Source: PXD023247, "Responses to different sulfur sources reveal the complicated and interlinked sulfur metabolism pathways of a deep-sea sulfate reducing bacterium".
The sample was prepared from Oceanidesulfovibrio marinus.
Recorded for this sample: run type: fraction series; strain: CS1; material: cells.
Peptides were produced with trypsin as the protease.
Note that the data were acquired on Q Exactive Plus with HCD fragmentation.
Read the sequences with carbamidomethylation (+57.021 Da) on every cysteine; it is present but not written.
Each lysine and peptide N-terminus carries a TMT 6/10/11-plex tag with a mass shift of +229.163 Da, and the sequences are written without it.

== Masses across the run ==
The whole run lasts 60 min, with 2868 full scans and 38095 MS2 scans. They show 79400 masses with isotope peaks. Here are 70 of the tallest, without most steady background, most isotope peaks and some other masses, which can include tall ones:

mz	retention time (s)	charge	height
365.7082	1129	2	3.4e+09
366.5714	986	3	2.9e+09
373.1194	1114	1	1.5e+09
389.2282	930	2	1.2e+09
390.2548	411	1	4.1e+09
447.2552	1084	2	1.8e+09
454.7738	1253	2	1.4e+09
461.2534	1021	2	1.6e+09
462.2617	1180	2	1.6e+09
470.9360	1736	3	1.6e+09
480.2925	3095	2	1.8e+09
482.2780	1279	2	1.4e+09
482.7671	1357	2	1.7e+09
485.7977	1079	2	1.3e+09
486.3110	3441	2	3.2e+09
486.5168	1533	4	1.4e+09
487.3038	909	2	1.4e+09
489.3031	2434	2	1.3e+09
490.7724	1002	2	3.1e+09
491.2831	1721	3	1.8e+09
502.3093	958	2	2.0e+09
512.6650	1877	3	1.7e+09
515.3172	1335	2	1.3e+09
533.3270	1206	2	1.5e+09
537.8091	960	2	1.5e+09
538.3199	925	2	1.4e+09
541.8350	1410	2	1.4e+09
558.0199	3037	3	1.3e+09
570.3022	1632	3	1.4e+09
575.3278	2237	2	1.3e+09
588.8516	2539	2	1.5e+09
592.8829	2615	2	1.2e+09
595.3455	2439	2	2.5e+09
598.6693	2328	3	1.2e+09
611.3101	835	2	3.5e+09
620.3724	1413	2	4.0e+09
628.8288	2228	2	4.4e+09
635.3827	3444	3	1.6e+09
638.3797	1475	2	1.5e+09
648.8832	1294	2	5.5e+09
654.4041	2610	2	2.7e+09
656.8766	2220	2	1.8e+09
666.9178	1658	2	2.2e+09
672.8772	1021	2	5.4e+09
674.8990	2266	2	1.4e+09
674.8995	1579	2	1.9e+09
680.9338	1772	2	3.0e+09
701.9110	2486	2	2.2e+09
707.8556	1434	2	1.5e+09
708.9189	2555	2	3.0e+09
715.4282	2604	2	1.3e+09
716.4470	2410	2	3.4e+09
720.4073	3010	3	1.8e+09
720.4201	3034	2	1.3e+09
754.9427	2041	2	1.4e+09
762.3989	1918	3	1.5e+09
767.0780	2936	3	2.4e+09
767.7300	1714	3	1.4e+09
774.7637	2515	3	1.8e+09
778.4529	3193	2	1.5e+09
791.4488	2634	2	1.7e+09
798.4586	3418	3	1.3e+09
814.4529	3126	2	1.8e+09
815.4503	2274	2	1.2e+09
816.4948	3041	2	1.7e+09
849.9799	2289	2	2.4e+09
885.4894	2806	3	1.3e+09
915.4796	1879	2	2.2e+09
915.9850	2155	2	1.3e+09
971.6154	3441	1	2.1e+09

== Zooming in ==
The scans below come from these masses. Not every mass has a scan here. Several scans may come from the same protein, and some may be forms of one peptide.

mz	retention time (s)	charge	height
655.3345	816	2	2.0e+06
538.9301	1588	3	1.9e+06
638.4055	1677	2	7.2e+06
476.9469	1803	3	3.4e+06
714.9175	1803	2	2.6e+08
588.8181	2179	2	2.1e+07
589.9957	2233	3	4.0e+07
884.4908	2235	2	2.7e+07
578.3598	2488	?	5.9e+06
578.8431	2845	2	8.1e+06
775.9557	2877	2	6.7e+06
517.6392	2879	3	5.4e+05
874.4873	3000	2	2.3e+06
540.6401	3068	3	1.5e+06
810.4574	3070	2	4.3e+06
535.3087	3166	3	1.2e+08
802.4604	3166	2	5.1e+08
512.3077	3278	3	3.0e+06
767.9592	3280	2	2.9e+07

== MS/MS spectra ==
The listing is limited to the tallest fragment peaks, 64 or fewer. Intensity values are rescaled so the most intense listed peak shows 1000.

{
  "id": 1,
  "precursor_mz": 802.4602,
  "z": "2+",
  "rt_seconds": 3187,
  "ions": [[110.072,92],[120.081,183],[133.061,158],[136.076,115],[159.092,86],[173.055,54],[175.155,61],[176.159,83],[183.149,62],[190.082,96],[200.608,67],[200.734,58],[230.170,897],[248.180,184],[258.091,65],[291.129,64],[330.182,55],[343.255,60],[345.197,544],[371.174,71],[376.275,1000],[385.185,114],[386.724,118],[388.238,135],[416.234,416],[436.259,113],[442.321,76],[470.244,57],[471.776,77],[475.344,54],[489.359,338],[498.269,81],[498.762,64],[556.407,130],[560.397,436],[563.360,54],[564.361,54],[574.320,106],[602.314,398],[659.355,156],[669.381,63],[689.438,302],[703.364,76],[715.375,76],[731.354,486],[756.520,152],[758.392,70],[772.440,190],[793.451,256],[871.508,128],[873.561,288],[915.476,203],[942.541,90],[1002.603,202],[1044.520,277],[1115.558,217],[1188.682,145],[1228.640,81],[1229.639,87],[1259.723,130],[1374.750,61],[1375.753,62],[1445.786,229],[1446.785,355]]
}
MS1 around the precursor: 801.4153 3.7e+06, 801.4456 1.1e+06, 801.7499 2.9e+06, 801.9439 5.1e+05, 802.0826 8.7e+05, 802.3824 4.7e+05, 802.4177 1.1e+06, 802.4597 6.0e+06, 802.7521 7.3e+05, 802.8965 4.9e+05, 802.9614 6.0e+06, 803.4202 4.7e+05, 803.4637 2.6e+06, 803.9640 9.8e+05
Best candidate: DAWEALEALK (0.99)
Source protein: Chemotaxis protein CheV (E8L03_12295, A0ABX6NHC1)
Peak labels:
Imm-W	159.092
intact tag	230.170
b1	345.197
y1	376.275
a2	388.238
b2	416.234
y2	489.359
y3	560.397
a3	574.320
b3	602.314
y4	689.438
a4	703.364
b4	731.354
p-H2O++	793.451
y6	873.561
b6	915.476
y7	1002.603
b7	1044.520
b8	1115.558
y8	1188.682
b9	1228.640
b9 iso1	1229.639
y9	1259.723

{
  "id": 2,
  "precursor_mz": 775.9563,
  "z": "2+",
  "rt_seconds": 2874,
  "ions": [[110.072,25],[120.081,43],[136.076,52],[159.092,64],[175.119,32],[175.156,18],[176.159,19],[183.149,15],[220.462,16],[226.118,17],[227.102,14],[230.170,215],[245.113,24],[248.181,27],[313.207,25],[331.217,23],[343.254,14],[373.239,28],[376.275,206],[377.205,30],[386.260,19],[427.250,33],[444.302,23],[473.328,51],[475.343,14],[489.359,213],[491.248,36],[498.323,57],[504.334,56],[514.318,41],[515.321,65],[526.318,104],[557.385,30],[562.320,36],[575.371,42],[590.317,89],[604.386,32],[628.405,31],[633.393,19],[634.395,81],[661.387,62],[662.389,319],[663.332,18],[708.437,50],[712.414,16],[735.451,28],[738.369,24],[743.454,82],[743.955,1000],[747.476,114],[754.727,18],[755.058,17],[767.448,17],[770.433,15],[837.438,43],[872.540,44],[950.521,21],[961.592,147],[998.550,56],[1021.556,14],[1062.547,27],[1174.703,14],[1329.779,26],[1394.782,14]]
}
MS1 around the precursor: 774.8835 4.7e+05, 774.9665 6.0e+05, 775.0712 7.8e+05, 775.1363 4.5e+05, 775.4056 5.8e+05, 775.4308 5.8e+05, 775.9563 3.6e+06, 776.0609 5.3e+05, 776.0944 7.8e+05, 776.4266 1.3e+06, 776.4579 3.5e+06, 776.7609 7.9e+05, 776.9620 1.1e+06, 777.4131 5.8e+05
Best candidate: M[Oxidation]NVPFLDIK (0.99)
Source protein: DegT/DnrJ/EryC1/StrS family aminotransferase (E8L03_01805, A0ABX6NAX2)
Peak labels:
Imm-F	120.081
intact tag	230.170
y1	376.275
b1	377.205
b2-CH4SO	427.250
y2	489.359
b2	491.248
b3-CH4SO	526.318
a3	562.320
b3	590.317
y3	604.386
p-CH4SO++	743.955
p-NH3++	767.448
b5-CH4SO	770.433
y6	961.592
b7-CH4SO	998.550
b7	1062.547
y8	1174.703

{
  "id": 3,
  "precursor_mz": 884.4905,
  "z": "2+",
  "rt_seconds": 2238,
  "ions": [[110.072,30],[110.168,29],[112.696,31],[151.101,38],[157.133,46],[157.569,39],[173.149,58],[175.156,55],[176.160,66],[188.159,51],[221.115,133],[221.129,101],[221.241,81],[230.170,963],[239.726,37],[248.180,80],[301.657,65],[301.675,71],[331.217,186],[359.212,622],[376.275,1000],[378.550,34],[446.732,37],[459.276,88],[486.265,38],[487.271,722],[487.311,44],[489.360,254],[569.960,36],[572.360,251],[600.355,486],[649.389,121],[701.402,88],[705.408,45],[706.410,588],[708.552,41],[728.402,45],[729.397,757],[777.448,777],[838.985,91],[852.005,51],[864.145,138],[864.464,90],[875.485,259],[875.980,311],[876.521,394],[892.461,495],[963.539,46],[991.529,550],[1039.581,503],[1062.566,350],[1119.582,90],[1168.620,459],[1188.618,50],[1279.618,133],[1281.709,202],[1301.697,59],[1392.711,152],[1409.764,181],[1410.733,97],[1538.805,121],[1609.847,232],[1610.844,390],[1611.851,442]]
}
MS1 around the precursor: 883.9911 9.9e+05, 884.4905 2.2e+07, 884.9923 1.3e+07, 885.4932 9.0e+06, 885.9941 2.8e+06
Best candidate: EQIEYVAGCIK (0.99)
Source protein: DegT/DnrJ/EryC1/StrS family aminotransferase (E8L03_01805, A0ABX6NAX2)
Peak labels:
intact tag	230.170
a1	331.217
b1	359.212
y1	376.275
a2	459.276
b2	487.271
y2	489.360
a3	572.360
b3	600.355
y3	649.389
a4	701.402
y4	706.410
b4	729.397
y5	777.448
a5	864.464
p-H2O++	875.485
p-NH3++	875.980
y6	876.521
b5	892.461
a6	963.539
b6	991.529
y7	1039.581
b7	1062.566
b8	1119.582
y8	1168.620
b9	1279.618
y9	1281.709
b10	1392.711
y10	1409.764

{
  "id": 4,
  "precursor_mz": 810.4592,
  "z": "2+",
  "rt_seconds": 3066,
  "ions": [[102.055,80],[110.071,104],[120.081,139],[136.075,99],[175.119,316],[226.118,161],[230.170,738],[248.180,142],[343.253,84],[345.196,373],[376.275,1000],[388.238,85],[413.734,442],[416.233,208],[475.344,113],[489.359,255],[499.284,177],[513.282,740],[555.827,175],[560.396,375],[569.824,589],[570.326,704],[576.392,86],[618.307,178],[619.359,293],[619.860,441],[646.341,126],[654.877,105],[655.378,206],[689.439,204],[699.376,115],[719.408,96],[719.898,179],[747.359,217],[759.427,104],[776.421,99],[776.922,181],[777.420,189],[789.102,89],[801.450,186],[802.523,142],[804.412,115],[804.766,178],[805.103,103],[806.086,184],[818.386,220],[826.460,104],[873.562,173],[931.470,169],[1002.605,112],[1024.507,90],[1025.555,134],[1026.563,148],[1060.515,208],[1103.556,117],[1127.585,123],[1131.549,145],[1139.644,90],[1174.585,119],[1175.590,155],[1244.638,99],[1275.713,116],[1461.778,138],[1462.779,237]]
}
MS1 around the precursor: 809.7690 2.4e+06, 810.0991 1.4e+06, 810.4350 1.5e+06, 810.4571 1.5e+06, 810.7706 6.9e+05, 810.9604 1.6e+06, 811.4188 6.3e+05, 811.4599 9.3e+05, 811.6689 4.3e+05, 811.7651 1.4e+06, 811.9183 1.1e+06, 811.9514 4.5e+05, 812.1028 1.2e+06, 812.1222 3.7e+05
Against scan 1, the neutral mass is about 16.00 Da heavier. Recurring here: scan 1's b1, b2, y1, y2, y3, y4, y6 and y7. Moved by the same mass: scan 1's b3 to 618.307, b6 to 931.470, b7 to 1060.515, b8 to 1131.549, b9 to 1244.638.
Best candidate: DAW[Oxidation]EALEALK (0.90)
Source protein: Chemotaxis protein CheV (E8L03_12295, A0ABX6NHC1)
Peak labels:
Imm-E	102.055
intact tag	230.170
b1	345.196
y1	376.275
a2	388.238
b2	416.233
y2	489.359
y3	560.396
b3	618.307
y4	689.439
p-H2O++	801.450
y5	802.523
b5	818.386
y6	873.562
b6	931.470
y7	1002.605
b7	1060.515
a8	1103.556
b8	1131.549
b9	1244.638
y9	1275.713

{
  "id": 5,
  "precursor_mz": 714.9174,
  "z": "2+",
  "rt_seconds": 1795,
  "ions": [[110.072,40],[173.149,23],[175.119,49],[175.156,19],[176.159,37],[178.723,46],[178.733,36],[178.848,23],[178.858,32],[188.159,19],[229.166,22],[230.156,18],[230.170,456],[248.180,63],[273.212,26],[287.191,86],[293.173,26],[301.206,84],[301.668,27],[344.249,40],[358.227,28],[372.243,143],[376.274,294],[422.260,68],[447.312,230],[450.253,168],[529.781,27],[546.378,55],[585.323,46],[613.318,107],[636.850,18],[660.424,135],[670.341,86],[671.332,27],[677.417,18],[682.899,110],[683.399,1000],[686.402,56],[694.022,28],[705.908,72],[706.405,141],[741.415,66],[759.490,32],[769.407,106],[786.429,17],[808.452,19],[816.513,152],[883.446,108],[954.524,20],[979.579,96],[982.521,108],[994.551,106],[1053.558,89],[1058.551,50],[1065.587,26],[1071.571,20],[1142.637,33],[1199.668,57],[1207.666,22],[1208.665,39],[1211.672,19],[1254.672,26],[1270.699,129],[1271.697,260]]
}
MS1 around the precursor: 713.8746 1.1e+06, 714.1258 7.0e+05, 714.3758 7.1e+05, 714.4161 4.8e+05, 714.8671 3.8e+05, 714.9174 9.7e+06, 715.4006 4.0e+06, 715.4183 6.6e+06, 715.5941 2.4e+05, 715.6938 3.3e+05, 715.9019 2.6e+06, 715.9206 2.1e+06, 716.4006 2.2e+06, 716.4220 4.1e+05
Best candidate: GYYGVNVAK (0.99)
Source protein: Chemotaxis protein CheV (E8L03_12295, A0ABX6NHC1)
Peak labels:
intact tag	230.170
b1	287.191
y1	376.274
a2	422.260
y2	447.312
b2	450.253
y3	546.378
a3	585.323
b3	613.318
y4	660.424
b4	670.341
p-H2O++	705.908
p-NH3++	706.405
a5	741.415
y5	759.490
b5	769.407
y6	816.513
b6	883.446
a7	954.524
y7	979.579
b7	982.521
b8	1053.558
y8	1142.637

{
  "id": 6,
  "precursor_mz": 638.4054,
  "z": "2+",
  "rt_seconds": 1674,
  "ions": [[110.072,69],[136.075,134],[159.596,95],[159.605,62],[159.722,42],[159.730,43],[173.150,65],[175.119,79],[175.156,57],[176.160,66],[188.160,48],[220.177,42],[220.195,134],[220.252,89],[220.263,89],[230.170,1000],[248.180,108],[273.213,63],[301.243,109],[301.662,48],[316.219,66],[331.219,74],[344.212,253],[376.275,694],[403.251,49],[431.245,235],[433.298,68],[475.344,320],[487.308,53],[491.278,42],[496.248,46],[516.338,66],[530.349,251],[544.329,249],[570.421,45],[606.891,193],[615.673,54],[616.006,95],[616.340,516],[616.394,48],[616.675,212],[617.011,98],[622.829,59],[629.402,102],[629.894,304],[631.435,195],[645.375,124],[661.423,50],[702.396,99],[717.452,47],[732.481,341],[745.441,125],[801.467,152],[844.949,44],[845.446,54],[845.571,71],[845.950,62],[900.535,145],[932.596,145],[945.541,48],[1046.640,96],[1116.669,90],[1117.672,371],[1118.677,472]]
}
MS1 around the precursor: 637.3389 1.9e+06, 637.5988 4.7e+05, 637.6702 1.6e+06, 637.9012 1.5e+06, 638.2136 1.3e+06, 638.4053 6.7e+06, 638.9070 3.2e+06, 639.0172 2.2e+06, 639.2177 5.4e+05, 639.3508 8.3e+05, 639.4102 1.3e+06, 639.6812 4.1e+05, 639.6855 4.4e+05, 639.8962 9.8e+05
Best candidate: NSITGVVK (0.99)
Source protein: Chemotaxis protein CheV (E8L03_12295, A0ABX6NHC1)
Peak labels:
intact tag	230.170
y4++	316.219
b1	344.212
y1	376.275
a2	403.251
b2	431.245
y2	475.344
a3	516.338
b3	544.329
p-H2O++	629.402
p-NH3++	629.894
y4	631.435
b4	645.375
b5	702.396
y5	732.481
b6	801.467
y6	845.571
b7	900.535
y7	932.596

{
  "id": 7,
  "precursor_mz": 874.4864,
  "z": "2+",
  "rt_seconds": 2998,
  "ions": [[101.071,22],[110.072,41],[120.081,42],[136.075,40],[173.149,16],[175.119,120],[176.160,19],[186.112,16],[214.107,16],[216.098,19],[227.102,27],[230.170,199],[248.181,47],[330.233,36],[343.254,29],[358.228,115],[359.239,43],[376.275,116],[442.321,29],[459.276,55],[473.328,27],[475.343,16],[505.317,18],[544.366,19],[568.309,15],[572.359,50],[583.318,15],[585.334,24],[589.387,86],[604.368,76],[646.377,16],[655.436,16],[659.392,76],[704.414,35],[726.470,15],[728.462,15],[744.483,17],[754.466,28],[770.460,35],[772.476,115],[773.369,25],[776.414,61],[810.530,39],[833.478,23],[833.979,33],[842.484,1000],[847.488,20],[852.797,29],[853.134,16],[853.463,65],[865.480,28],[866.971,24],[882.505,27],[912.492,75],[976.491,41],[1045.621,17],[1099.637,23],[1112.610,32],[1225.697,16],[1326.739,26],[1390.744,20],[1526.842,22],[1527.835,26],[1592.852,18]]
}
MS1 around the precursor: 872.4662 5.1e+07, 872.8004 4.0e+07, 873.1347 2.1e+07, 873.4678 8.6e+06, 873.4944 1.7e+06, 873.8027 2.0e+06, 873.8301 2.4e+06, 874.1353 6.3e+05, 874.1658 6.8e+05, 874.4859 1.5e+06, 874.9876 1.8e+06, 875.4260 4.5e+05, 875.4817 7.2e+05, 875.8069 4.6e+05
Best candidate: QTLSLPM[Oxidation]FPELAR (0.99)
Source protein: DegT/DnrJ/EryC1/StrS family aminotransferase (E8L03_01805, A0ABX6NAX2)
Peak labels:
Imm-Q	101.071
Imm-F	120.081
y1	175.119
intact tag	230.170
a1	330.233
b1	358.228
y3	359.239
b2	459.276
a3	544.366
y5-NH3	568.309
b3	572.359
y5	585.334
b4	659.392
a5	744.483
b5-H2O	754.466
b5	772.476
p-CH4SO++	842.484
p-H2O++	865.480
y8-CH4SO	912.492
y8	976.491
b8-CH4SO	1099.637
y10-CH4SO	1112.610
y11-CH4SO	1225.697
y12-CH4SO	1326.739
y12	1390.744

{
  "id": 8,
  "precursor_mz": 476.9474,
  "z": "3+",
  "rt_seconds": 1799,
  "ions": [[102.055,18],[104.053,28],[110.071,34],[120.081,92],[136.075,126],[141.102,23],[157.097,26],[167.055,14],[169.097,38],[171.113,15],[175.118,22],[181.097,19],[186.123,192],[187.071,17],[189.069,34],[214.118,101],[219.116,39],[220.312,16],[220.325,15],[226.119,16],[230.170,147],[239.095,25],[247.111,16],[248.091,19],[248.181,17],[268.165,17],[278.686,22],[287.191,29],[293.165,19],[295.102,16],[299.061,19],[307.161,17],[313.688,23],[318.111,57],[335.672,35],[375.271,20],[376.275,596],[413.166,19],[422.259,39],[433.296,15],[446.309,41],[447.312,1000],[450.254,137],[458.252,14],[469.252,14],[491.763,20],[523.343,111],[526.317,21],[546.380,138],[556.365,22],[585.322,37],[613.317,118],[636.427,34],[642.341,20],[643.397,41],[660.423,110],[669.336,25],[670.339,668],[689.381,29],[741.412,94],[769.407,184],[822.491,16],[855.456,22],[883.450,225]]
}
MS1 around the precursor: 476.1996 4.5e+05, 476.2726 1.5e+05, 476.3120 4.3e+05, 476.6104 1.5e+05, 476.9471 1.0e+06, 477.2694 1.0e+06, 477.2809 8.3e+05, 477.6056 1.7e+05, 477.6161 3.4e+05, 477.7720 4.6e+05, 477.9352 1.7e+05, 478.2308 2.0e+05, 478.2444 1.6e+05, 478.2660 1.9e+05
The same neutral mass as scan 5, in a different charge state and at about the same time. Recurring here: that scan's b3, b4, b5, b6, y1, y2, y3 and y4.
Best candidate: GYYGVNVAK (0.99)
Source protein: Chemotaxis protein CheV (E8L03_12295, A0ABX6NHC1)
Peak labels:
Imm-Y	136.075
int. GV	157.097
int. VA	171.113
int. VN-CO	186.123
int. VN	214.118
intact tag	230.170
b1	287.191
y1	376.275
a2	422.259
y2	447.312
b2	450.254
y3	546.380
a3	585.322
b3	613.317
a4	642.341
y4-NH3	643.397
y4	660.423
b4	670.339
a5	741.412
b5	769.407
a6	855.456
b6	883.450

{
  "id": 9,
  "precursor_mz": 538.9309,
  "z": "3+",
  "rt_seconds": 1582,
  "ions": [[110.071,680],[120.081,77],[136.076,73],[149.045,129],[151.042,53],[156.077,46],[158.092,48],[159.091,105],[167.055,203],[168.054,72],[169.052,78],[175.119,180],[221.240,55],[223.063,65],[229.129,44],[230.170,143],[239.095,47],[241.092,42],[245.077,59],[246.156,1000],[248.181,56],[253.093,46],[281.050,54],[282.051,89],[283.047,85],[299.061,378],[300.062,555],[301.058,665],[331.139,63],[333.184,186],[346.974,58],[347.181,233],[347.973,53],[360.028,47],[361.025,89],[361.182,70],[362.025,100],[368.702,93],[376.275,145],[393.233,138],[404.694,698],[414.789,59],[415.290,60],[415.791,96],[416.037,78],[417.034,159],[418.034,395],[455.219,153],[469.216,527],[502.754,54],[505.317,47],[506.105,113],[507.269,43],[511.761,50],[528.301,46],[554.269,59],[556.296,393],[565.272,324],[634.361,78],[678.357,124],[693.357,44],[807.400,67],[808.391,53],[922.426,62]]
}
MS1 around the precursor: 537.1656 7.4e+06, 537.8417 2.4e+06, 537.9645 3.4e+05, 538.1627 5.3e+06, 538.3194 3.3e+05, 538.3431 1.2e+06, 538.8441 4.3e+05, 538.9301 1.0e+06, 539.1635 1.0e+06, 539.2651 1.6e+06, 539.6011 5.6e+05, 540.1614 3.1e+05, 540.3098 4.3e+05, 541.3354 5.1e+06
Best candidate: YYHDEIGFN[Deamidated]AR (0.99)
Source protein: DegT/DnrJ/EryC1/StrS family aminotransferase (E8L03_01805, A0ABX6NAX2)
Peak labels:
Imm-H	110.071
Imm-F	120.081
Imm-Y	136.076
y1-NH3	158.092
y1	175.119
y2-NH3	229.129
intact tag	230.170
int. DE	245.077
y2	246.156
int. HD	253.093
b3++	347.181
y3	361.182
b1	393.233
b4++	404.694
b5++	469.216
a2	528.301
b7++	554.269
b2	556.296
y5	565.272
y6	678.357
b3	693.357
y7	807.400
y8	922.426

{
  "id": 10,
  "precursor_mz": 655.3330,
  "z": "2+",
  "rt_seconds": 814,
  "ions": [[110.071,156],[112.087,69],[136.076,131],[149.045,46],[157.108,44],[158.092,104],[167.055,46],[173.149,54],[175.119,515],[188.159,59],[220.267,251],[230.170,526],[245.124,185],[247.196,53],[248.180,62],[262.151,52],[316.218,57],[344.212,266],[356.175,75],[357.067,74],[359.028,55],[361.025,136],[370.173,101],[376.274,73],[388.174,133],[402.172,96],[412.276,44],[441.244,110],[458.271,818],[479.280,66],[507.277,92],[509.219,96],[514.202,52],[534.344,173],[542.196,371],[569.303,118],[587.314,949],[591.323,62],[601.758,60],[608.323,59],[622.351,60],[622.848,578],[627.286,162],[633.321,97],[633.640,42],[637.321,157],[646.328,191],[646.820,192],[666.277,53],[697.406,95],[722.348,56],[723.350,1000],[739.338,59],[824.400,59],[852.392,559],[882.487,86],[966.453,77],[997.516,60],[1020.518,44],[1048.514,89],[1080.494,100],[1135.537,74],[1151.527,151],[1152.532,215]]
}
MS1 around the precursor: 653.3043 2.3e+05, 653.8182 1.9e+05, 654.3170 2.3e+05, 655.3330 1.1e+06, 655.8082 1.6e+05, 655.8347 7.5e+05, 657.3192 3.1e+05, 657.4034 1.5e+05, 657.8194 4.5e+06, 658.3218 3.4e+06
Best candidate: NYTDEPVSR (0.99)
Source protein: 4Fe-4S dicluster domain-containing protein (E8L03_08970, A0ABX6NL04)
Peak labels:
Imm-R-NH3	112.087
Imm-Y	136.076
y1-H2O	157.108
y1-NH3	158.092
y1	175.119
intact tag	230.170
y2-NH3	245.124
y2	262.151
a1	316.218
b1	344.212
y4-NH3	441.244
y4	458.271
a2	479.280
b2	507.277
y5-H2O	569.303
y5	587.314
b3	608.323
p-H2O++	646.328
p-NH3++	646.820
b4	723.350
a5	824.400
b5	852.392
y8	966.453
a7	1020.518
b7	1048.514
b8	1135.537

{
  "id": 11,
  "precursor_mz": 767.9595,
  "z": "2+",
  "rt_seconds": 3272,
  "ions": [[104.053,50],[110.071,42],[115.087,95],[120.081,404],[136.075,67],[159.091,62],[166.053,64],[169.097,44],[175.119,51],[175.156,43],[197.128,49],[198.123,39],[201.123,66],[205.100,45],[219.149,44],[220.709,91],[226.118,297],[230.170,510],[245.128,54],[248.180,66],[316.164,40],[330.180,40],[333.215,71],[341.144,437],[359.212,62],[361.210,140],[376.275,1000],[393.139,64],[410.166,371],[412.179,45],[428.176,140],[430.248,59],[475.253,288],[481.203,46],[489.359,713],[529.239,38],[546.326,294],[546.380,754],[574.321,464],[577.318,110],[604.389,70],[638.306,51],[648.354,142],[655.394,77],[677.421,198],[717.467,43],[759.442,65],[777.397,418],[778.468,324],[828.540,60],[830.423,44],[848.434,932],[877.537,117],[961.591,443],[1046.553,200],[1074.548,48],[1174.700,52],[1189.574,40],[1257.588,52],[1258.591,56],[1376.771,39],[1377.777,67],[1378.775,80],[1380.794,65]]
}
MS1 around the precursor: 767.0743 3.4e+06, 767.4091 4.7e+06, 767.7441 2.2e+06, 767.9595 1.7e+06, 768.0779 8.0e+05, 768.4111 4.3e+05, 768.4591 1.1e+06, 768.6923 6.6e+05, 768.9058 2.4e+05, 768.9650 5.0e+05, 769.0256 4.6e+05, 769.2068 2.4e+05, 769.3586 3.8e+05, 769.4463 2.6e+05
Compared with scan 2, this peptide measures about 15.99 Da lighter. Recurring here: scan 2's y1, y2, y3, y6 and y8. Moved by the same mass: scan 2's b1 to 361.210, b2 to 475.253, b3 to 574.321, b7 to 1046.553.
Best candidate: MNVPFLDIK (0.99)
Source protein: DegT/DnrJ/EryC1/StrS family aminotransferase (E8L03_01805, A0ABX6NAX2)
Peak labels:
Imm-M	104.053
Imm-F	120.081
intact tag	230.170
a1	333.215
b1	361.210
y1	376.275
b2	475.253
y2	489.359
a3	546.326
b3	574.321
y3	604.389
y4	717.467
p-NH3++	759.442
y6	961.591
b7	1046.553
y8	1174.700
Probably mixed in: EAFAEAPQDSFVTMGIK [z=3] - b2 430.248, y3 546.380, b3 577.318, b4 648.354, y4 677.421, b5 777.397, y5 778.468, b6 848.434, y6 877.537

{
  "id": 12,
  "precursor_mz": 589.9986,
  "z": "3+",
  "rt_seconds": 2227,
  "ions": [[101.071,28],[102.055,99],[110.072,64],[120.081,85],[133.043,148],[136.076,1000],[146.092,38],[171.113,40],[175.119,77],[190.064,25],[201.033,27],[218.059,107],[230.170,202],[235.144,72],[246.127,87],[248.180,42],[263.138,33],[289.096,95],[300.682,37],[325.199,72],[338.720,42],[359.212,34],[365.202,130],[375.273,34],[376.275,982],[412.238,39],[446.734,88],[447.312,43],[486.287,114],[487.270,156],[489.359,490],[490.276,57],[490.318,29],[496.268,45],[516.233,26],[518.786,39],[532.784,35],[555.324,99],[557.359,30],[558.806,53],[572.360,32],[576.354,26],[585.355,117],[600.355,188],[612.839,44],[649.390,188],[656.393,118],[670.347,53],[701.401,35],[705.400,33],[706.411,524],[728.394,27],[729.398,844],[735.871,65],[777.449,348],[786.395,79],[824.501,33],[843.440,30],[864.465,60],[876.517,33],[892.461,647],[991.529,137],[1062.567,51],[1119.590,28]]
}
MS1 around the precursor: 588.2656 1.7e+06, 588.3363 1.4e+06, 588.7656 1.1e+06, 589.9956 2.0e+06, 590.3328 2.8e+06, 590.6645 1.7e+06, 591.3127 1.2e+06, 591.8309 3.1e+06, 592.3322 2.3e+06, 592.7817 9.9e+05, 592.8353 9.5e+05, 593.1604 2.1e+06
The same neutral mass as scan 3, in a different charge state and at about the same time. Recurring here: scan 3's b7, b8, y1, y2, y3, y4, y5 and y6.
Best candidate: EQIEYVAGCIK (0.99)
Source protein: DegT/DnrJ/EryC1/StrS family aminotransferase (E8L03_01805, A0ABX6NAX2)
Peak labels:
Imm-Q	101.071
Imm-E	102.055
Imm-C(cam)	133.043
Imm-Y	136.076
int. VA	171.113
int. GC-CO	190.064
int. GC	218.059
intact tag	230.170
int. YV-CO	235.144
int. YV	263.138
int. AGC	289.096
y3++	325.199
b1	359.212
y1	376.275
b2	487.270
y2	489.359
a3	572.360
b3	600.355
y3	649.390
a4	701.401
y4	706.411
b4	729.398
y5	777.449
a5	864.465
y6	876.517
b5	892.461
b6	991.529
b7	1062.567
b8	1119.590

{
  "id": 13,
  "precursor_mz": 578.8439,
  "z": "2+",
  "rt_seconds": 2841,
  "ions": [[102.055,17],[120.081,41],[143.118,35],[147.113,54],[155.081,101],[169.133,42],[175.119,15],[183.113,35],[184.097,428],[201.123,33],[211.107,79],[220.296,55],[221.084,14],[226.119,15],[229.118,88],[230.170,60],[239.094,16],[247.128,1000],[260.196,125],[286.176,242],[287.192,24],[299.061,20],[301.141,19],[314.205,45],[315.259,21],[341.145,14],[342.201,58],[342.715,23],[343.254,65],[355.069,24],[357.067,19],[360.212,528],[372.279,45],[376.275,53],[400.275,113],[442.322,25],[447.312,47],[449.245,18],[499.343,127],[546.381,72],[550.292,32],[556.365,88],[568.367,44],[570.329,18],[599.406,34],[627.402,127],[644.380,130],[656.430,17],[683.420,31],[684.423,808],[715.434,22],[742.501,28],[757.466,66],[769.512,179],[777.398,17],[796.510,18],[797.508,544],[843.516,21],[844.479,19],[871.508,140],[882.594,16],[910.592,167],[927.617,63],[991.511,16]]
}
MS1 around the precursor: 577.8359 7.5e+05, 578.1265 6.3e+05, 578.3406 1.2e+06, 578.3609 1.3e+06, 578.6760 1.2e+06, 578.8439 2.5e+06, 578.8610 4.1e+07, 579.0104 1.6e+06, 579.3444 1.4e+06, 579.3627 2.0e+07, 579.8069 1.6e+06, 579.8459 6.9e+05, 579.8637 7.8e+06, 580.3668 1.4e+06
Best candidate: IVSDLNPGL (0.55)
Source protein: Chemotaxis protein CheV (E8L03_12295, A0ABX6NHC1), if the peptide is right
Peak labels:
intact tag	230.170
y3	286.176
a1	315.259
b1	343.254
b2	442.322
p-NH3++	570.329
b4	644.380
b5	757.466
a6	843.516
b6	871.508

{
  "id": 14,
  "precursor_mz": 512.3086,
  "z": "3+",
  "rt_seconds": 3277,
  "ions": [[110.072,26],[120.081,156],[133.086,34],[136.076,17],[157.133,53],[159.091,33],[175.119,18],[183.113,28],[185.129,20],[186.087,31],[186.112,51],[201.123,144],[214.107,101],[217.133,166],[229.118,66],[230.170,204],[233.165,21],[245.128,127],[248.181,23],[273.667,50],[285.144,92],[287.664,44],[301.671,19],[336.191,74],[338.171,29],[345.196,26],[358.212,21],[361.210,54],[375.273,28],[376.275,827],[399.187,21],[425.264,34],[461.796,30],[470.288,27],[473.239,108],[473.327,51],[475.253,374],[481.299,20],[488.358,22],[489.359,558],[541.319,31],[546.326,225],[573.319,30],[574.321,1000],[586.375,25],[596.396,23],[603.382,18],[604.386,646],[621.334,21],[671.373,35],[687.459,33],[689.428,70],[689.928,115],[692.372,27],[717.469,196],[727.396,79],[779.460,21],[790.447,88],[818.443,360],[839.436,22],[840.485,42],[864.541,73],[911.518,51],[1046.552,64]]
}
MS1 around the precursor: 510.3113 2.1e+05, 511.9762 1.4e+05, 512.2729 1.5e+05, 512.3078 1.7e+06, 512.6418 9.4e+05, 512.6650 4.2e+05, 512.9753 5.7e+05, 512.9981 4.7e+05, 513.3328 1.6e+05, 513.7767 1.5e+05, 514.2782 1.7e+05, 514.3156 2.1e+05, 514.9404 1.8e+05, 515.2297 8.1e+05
The same neutral mass as scan 11, at another charge and at about the same time. Recurring here: that scan's b1, b2, b3, b7, y1, y2, y3 and y4.
Best candidate: MNVPFLDIK (0.99)
Source protein: DegT/DnrJ/EryC1/StrS family aminotransferase (E8L03_01805, A0ABX6NAX2)
Peak labels:
Imm-F	120.081
int. LD-CO	201.123
int. PF-CO	217.133
int. LD	229.118
intact tag	230.170
int. PF	245.128
int. PFL	358.212
b1	361.210
y1	376.275
int. PFLD	473.239
b2	475.253
y6++	481.299
y2	489.359
a3	546.326
b3	574.321
y3-H2O	586.375
y3	604.386
b4	671.373
y4	717.469
a5	790.447
b5	818.443
y5	864.541
b7	1046.552

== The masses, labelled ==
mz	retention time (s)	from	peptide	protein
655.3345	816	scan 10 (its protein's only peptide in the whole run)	NYTDEPVSR	4Fe-4S dicluster domain-containing protein (A0ABX6NL04) (rests on one peptide)
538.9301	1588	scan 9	YYHDEIGFN[Deamidated]AR	DegT/DnrJ/EryC1/StrS family aminotransferase (A0ABX6NAX2)
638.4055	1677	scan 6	NSITGVVK	Chemotaxis protein CheV (A0ABX6NHC1)
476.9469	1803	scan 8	GYYGVNVAK	Chemotaxis protein CheV (A0ABX6NHC1)
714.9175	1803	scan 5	GYYGVNVAK	Chemotaxis protein CheV (A0ABX6NHC1)
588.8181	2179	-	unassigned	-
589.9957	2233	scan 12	EQIEYVAGCIK	DegT/DnrJ/EryC1/StrS family aminotransferase (A0ABX6NAX2)
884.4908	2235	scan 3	EQIEYVAGCIK	DegT/DnrJ/EryC1/StrS family aminotransferase (A0ABX6NAX2)
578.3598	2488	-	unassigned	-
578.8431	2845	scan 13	IVSDLNPGL (uncertain)	Chemotaxis protein CheV (A0ABX6NHC1), if the peptide is right
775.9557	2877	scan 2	M[Oxidation]NVPFLDIK	DegT/DnrJ/EryC1/StrS family aminotransferase (A0ABX6NAX2)
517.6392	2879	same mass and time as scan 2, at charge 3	M[Oxidation]NVPFLDIK	DegT/DnrJ/EryC1/StrS family aminotransferase (A0ABX6NAX2)
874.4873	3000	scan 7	QTLSLPM[Oxidation]FPELAR	DegT/DnrJ/EryC1/StrS family aminotransferase (A0ABX6NAX2)
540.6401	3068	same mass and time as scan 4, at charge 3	DAW[Oxidation]EALEALK	Chemotaxis protein CheV (A0ABX6NHC1)
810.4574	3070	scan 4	DAW[Oxidation]EALEALK	Chemotaxis protein CheV (A0ABX6NHC1)
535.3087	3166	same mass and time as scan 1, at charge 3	DAWEALEALK	Chemotaxis protein CheV (A0ABX6NHC1)
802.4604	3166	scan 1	DAWEALEALK	Chemotaxis protein CheV (A0ABX6NHC1)
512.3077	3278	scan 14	MNVPFLDIK	DegT/DnrJ/EryC1/StrS family aminotransferase (A0ABX6NAX2)
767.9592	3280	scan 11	MNVPFLDIK	DegT/DnrJ/EryC1/StrS family aminotransferase (A0ABX6NAX2)

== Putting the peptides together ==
- Scans 1, 4, 5, 6 and 8: 3 peptides of Chemotaxis protein CheV (E8L03_12295, A0ABX6NHC1). These scans cover residues 36-44, 138-145 and 217-226 of its 321 residues. Scan 13 may belong here too.
- Scans 2, 3, 7, 9, 11, 12 and 14: 4 peptides of DegT/DnrJ/EryC1/StrS family aminotransferase (E8L03_01805, A0ABX6NAX2). These scans cover residues 1-9, 220-230 and 340-363 of its 367 residues.